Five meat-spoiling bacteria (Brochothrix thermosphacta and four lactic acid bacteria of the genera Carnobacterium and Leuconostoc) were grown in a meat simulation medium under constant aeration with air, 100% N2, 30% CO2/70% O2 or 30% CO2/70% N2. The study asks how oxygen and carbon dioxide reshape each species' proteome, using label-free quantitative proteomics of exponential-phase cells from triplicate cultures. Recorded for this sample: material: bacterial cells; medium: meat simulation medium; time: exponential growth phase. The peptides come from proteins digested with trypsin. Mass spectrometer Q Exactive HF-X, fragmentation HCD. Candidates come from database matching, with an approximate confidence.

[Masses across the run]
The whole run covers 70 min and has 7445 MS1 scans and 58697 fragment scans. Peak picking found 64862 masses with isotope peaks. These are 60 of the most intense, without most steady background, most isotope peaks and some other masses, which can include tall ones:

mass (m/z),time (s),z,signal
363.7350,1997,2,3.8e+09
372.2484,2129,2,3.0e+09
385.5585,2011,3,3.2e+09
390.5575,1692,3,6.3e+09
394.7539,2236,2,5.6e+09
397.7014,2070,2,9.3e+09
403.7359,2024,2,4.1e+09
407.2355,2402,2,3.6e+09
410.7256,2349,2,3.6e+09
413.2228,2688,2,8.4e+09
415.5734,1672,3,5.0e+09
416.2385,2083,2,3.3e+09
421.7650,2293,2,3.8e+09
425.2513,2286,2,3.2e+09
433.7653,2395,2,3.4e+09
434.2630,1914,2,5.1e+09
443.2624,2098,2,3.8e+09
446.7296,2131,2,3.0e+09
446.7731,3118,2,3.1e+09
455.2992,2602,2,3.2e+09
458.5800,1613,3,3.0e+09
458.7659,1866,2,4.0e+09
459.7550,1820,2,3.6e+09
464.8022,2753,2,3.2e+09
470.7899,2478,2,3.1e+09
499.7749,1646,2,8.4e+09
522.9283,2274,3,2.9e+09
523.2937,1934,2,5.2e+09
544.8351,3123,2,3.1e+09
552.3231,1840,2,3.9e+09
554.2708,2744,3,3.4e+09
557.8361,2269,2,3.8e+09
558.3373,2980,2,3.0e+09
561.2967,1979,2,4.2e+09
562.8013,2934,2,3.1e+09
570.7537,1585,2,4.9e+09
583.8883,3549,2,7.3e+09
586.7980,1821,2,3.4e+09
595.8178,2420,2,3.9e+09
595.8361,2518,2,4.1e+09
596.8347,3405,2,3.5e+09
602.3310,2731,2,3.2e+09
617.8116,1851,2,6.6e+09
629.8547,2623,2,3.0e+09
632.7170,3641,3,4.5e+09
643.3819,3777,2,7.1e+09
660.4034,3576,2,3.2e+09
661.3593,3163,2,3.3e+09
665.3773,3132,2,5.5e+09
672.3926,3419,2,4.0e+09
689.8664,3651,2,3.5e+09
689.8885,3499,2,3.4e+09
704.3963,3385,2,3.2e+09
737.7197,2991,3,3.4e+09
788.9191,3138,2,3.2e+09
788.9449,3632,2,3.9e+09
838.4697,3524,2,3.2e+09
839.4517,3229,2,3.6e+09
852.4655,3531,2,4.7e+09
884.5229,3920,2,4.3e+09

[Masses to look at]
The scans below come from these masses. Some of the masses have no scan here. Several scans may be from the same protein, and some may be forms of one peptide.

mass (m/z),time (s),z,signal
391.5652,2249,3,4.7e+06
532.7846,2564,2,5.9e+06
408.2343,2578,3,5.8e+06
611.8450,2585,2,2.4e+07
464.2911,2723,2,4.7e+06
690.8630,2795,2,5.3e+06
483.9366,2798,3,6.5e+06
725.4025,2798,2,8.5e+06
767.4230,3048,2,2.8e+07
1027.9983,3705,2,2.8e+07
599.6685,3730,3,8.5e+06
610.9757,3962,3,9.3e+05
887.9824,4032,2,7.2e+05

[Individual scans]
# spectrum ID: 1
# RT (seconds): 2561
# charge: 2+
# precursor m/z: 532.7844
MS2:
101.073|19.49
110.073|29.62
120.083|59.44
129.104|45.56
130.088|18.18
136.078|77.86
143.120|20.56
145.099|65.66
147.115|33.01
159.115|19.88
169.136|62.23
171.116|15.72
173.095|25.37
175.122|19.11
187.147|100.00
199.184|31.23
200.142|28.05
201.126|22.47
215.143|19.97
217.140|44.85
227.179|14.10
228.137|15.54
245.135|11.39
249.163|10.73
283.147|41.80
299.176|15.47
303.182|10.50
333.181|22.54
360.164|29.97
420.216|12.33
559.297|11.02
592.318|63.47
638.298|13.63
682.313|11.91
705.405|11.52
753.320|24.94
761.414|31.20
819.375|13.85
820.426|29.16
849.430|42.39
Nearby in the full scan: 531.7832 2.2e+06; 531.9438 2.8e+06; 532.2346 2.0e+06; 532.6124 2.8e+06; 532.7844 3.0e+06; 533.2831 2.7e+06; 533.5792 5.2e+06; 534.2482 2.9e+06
Peptide: LMDIPANYK - 0.99
Protein: Phosphoserine aminotransferase (serC, A0A1D2KSX2)
Fragment ions:
y1-H2O	129.104
y1-NH3	130.088
immonium Y	136.078
y1	147.115
a2	217.140
b2	245.135
b3	360.164
y5	592.318
y6	705.405
y7	820.426

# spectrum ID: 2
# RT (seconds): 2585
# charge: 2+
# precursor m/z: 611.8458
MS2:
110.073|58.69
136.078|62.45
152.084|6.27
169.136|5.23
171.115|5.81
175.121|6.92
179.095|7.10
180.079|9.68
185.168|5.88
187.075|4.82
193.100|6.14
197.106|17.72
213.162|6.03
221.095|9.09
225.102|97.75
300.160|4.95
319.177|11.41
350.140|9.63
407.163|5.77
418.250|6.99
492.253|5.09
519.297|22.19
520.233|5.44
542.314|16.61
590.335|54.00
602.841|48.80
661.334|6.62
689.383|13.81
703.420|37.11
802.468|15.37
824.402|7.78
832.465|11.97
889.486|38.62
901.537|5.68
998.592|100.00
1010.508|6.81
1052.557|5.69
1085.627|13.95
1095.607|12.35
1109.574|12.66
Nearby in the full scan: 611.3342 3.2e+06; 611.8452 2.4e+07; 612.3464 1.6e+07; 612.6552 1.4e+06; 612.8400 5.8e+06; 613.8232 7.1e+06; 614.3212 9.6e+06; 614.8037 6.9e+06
Peptide: HSPVLFPNVGR - 0.99
Protein: Aldose 1-epimerase family protein (CNY62_12145, A0A291KIQ8)
Fragment ions:
immonium H	110.073
y1	175.121
VL-CO internal	185.168
a2	197.106
VL internal	213.162
b2	225.102
y5	542.314
p-H2O^2	602.841
y6	689.383
y7	802.468
y8	901.537
y9	998.592
y10	1085.627
Probably co-isolated: LGYGEIATVSGR (2+), giving b2 171.115, y3 319.177, y5 519.297, y6 590.335, y7 703.420, y8 832.465, y9 889.486, y10 1052.557, y11 1109.574

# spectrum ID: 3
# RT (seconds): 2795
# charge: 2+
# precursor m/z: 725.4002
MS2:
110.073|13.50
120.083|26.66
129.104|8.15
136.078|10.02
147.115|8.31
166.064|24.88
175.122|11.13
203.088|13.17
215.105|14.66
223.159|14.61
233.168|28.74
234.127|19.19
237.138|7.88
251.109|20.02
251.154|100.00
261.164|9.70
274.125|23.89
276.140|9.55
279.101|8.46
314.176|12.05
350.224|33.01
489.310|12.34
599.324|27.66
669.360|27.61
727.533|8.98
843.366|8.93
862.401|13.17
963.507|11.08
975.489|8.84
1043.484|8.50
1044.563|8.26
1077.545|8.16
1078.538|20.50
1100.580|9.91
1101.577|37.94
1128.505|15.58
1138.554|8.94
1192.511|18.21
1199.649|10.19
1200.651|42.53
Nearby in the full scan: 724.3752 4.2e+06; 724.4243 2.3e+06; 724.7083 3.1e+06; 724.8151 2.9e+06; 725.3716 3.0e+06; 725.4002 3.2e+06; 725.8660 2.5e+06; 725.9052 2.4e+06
Peptide: LHVGYYLDGATLK - 0.90
Protein: Aldose 1-epimerase family protein (CNY62_12145, A0A291KIQ8)
Fragment ions:
immonium H	110.073
y1-H2O	129.104
immonium Y	136.078
y1	147.115
a2	223.159
b2	251.154
b3	350.224
y5	489.310
y10	1100.580
y11	1199.649

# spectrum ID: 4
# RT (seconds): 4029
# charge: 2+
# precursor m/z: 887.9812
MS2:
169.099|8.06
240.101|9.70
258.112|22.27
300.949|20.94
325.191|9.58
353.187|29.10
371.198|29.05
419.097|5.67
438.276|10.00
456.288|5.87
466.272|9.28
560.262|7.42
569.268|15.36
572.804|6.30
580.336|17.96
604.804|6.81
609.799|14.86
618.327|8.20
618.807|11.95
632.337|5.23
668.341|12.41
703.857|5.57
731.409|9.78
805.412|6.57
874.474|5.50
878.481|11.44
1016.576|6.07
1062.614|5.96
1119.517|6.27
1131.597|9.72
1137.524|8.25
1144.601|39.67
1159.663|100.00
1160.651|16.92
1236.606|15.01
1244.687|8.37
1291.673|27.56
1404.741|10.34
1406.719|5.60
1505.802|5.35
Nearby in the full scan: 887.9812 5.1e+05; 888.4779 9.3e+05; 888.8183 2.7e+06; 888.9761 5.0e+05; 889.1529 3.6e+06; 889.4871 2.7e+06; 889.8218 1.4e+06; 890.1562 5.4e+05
Peptide: EQLIFPEISFDLVD[-18.0106]K - 0.35
Protein: Large ribosomal subunit protein uL5 (rplE, A0A1D2KUG4), if the peptide is right
Fragment ions:
b2-H2O	240.101
b2	258.112
y3-H2O	325.191
b3-H2O	353.187
b3	371.198
y4-H2O	438.276
y4	456.288
b4-H2O	466.272
y10^2	572.804
y7	805.412
y10	1144.601
y11	1291.673
y12	1404.741

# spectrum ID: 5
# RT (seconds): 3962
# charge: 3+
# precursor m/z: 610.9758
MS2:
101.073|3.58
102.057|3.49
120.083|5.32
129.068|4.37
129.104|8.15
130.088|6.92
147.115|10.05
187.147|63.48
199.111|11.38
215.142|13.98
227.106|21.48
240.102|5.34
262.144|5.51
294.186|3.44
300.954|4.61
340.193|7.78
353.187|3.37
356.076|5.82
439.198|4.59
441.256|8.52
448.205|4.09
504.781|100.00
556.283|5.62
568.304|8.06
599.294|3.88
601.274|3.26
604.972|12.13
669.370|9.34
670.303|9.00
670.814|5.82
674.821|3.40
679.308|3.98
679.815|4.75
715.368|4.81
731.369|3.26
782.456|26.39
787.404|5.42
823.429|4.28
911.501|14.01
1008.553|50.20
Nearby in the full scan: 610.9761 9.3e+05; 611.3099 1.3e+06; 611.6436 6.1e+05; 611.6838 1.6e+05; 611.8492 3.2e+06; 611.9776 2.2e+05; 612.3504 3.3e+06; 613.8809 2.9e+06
Peptide: EQLIFPEISFDLVDK with a calcium ion in place of two protons (+37.947 Da); the site is not settled - 0.30
Protein: Large ribosomal subunit protein uL5 (rplE, A0A1D2KUG4), if the peptide is right
Fragment ions:
a1	102.057
immonium F	120.083
y1-NH3	130.088
y1	147.115
b2-H2O	240.102
y2	262.144
b3-H2O	353.187
p-H2O^3	604.972
y13^2	787.404
y7	823.429

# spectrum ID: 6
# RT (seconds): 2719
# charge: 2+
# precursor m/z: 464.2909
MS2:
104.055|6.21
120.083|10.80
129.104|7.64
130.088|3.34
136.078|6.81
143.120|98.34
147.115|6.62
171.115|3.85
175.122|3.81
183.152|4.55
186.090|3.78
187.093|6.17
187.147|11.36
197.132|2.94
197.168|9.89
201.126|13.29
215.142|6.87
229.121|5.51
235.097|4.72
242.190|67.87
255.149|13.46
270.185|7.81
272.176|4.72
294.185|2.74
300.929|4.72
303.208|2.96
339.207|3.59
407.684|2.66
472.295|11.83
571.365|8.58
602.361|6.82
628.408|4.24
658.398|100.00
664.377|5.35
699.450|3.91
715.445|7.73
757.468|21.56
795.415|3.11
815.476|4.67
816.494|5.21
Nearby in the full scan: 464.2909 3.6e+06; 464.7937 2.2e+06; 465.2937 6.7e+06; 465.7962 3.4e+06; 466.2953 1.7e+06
Peptide: [+57.0215]-LVSVSLPR - 0.85
Protein: Large ribosomal subunit protein uL5 (rplE, A0A1D2KUG4)
Fragment ions:
a1	143.120
b1	171.115
y1	175.122
SL internal	201.126
a2	242.190
y2-NH3	255.149
b2	270.185
y2	272.176
b3-H2O	339.207
y4	472.295
y5	571.365
y6	658.398
y7	757.468

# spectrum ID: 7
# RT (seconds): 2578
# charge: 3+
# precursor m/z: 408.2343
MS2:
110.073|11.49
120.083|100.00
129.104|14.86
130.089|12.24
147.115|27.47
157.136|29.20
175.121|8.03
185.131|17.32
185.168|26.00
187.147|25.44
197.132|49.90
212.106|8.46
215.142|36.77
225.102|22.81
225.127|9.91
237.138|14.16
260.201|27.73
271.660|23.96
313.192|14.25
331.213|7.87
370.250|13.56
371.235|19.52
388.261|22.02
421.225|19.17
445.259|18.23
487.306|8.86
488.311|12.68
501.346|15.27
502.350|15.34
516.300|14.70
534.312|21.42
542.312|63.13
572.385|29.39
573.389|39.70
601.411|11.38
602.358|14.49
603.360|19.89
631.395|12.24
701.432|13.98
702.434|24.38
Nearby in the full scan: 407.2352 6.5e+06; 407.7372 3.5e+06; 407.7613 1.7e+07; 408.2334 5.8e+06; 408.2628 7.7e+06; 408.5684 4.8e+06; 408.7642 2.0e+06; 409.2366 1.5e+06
The same neutral mass as scan 2, in a different charge state and at about the same time. Recurring here: that scan's b2, y1 and y5.
Peptide: HSPVLFPNVGR - 0.99
Protein: Aldose 1-epimerase family protein (CNY62_12145, A0A291KIQ8)
Fragment ions:
immonium H	110.073
immonium F	120.083
y1	175.121
b2	225.102
y5^2	271.660
y3	331.213
b4	421.225
y4	445.259
b5-H2O	516.300
b5	534.312
y5	542.312

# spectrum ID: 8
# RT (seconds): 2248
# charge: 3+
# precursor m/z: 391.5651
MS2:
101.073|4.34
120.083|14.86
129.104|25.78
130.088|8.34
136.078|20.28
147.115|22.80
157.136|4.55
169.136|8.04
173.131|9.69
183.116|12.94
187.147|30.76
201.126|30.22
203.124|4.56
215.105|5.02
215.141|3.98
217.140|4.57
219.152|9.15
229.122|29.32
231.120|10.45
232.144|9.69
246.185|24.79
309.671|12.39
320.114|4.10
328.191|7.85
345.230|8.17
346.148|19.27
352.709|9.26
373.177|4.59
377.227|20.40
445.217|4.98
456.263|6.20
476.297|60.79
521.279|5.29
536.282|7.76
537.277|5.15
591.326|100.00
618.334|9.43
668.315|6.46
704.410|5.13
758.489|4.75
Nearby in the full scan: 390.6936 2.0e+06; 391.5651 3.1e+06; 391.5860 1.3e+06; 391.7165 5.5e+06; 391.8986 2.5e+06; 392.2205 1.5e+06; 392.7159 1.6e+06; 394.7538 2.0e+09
Peptide: TIKLEDQLGR - 0.90
Protein: Aldose 1-epimerase family protein (CNY62_12145, A0A291KIQ8)
Fragment ions:
a2	187.147
b2	215.141
y2	232.144
y3	345.230
y4-NH3	456.263

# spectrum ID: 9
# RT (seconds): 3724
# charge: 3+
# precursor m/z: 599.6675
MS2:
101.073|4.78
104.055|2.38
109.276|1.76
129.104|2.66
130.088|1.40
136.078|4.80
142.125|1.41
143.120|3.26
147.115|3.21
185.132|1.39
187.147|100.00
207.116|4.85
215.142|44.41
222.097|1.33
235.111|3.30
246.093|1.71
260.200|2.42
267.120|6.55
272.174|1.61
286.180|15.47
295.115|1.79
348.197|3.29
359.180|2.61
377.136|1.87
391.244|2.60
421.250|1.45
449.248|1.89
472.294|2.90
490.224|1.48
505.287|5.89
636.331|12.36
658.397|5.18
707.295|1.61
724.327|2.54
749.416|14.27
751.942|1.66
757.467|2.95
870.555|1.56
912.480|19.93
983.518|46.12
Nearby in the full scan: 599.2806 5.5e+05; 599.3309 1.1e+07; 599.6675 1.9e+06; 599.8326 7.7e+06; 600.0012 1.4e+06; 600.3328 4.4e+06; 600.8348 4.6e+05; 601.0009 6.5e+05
Compared with scan 6, this peptide measures about 869.41 Da heavier. Shared peaks include scan 6's y2, y4, y6 and y7.
Peptide: MYEFLDKLVSVSLPR - 0.90
Protein: Large ribosomal subunit protein uL5 (rplE, A0A1D2KUG4)
Fragment ions:
immonium M	104.055
immonium Y	136.078
a2	267.120
y2	272.174
b2	295.115
y4	472.294
y6	658.397
y13^2	751.942
y7	757.467
y8	870.555
Probably co-isolated: TLAYLMNMLK (2+), giving y1 147.115, b2 215.142, y2 260.200, b3 286.180, y3 391.244, b4 449.248, y4 505.287, y5 636.331, y6 749.416, y7 912.480, y8 983.518

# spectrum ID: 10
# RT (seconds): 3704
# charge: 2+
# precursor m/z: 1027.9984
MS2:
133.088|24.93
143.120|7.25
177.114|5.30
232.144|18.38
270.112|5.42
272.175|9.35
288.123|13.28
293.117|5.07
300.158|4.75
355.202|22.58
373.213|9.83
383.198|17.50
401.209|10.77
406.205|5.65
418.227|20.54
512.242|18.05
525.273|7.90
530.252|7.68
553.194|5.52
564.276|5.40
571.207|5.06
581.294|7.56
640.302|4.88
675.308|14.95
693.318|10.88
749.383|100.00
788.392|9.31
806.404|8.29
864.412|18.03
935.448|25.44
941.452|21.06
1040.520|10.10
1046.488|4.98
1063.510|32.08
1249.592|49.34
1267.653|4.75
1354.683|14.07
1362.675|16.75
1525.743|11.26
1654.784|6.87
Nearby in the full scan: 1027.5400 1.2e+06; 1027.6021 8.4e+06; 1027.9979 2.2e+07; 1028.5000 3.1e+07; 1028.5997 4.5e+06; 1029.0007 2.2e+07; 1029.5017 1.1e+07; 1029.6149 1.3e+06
Peptide: ETGIEYLWQADPAYWGR - 0.99
Protein: Aldose 1-epimerase family protein (CNY62_12145, A0A291KIQ8)
Fragment ions:
y2	232.144
b3-H2O	270.112
b3	288.123
EY internal	293.117
GIE internal	300.158
a4	373.213
b4-H2O	383.198
b4	401.209
IEY internal	406.205
y3	418.227
b5-H2O	512.242
b5	530.252
y4	581.294
b6-H2O	675.308
b6	693.318
y6	749.383
b7-H2O	788.392
b7	806.404
y7	864.412
y8	935.448
y9-NH3	1046.488
y9	1063.510
y10	1249.592
y11	1362.675
y12	1525.743
y13	1654.784
Probably co-isolated: EENSQISNLVGMLDGYSAK (2+), giving y5 525.273, y6 640.302, y9 941.452, y10 1040.520, y12 1267.653, y13 1354.683

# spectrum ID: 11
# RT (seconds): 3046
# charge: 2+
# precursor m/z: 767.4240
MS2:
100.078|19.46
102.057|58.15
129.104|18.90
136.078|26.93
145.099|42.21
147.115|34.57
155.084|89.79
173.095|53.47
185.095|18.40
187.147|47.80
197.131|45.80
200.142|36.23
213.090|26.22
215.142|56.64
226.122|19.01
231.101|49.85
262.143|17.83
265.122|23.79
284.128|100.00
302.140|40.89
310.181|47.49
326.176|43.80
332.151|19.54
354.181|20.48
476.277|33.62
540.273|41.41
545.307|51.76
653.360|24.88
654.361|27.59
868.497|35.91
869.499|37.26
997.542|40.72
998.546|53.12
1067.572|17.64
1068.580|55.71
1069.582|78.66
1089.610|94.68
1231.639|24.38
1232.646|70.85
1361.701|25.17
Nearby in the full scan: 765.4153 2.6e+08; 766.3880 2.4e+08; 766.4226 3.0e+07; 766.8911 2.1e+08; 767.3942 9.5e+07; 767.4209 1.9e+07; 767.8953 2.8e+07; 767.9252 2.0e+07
Peptide: LTETPQQFITLDK - 0.90
Protein: Aldose 1-epimerase family protein (CNY62_12145, A0A291KIQ8)
Fragment ions:
immonium E	102.057
y1-H2O	129.104
y1	147.115
a2	187.147
b2-H2O	197.131
b2	215.142
y2	262.143
b3-H2O	326.176
TET internal	332.151
PQQ internal	354.181
y4	476.277
y9^2	545.307
y9	1089.610
Probably co-isolated: ATEYAETLLTEYK (2+), giving b2 173.095, b3 302.140, y2 310.181, y4 540.273, y5 653.360, y9 1067.572

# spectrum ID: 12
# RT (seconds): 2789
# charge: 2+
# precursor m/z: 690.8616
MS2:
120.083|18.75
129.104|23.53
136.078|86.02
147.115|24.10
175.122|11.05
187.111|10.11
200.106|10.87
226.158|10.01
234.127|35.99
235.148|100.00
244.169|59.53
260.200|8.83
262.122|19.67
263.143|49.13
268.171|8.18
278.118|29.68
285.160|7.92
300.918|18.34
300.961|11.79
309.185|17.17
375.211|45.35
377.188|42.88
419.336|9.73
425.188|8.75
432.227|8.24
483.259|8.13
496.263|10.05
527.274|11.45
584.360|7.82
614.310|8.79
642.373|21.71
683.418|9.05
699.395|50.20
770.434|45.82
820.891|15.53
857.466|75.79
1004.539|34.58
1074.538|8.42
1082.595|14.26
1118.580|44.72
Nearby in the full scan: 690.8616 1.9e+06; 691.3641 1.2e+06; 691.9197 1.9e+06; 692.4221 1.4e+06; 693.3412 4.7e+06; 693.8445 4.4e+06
Peptide: VYNFSAGPAVMPK - 0.99
Protein: Phosphoserine aminotransferase (serC, A0A1D2KSX2)
Fragment ions:
immonium F	120.083
y1-H2O	129.104
immonium Y	136.078
y1	147.115
y2-H2O	226.158
NF-CO internal	234.127
a2	235.148
y2	244.169
NF internal	262.122
b2	263.143
PAV internal	268.171
YN internal	278.118
y3	375.211
b3	377.188
YNF internal	425.188
PAVMP internal	496.263
y6	642.373
y7	699.395
y8	770.434
y9	857.466
y10	1004.539
y11	1118.580

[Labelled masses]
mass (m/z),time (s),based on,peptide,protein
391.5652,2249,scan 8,TIKLEDQLGR,Aldose 1-epimerase family protein (A0A291KIQ8)
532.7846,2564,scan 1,LMDIPANYK,serC
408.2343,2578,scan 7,HSPVLFPNVGR,Aldose 1-epimerase family protein (A0A291KIQ8)
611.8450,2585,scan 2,HSPVLFPNVGR,Aldose 1-epimerase family protein (A0A291KIQ8)
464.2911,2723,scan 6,[+57.0215]-LVSVSLPR,rplE
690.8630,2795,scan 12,VYNFSAGPAVMPK,serC
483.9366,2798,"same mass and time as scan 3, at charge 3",LHVGYYLDGATLK,Aldose 1-epimerase family protein (A0A291KIQ8)
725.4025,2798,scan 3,LHVGYYLDGATLK,Aldose 1-epimerase family protein (A0A291KIQ8)
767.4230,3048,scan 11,LTETPQQFITLDK,Aldose 1-epimerase family protein (A0A291KIQ8)
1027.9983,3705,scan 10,ETGIEYLWQADPAYWGR,Aldose 1-epimerase family protein (A0A291KIQ8)
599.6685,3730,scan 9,MYEFLDKLVSVSLPR,rplE
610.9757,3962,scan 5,"EQLIFPEISFDLVDK and a calcium ion in place of two protons (+37.947 Da), position not fixed by the fragments (only a guess)","rplE, if the peptide is right"
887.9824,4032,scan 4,EQLIFPEISFDLVD[-18.0106]K (only a guess),"rplE, if the peptide is right"

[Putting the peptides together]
- Scans 1 and 12: 2 peptides of Phosphoserine aminotransferase (serC, A0A1D2KSX2). These scans cover residues 5-17 and 61-69 of its 367 residues.
- Scans 2, 3, 7, 8, 10 and 11: 5 peptides of Aldose 1-epimerase family protein (CNY62_12145, A0A291KIQ8). These scans cover residues 137-164, 220-232, 296-308 and 323-332 of its 399 residues.
- Scans 6 and 9: 2 peptides of Large ribosomal subunit protein uL5 (rplE, A0A1D2KUG4). These scans cover residues 96-110 of its 179 residues. Scans 4 and 5 may belong here too.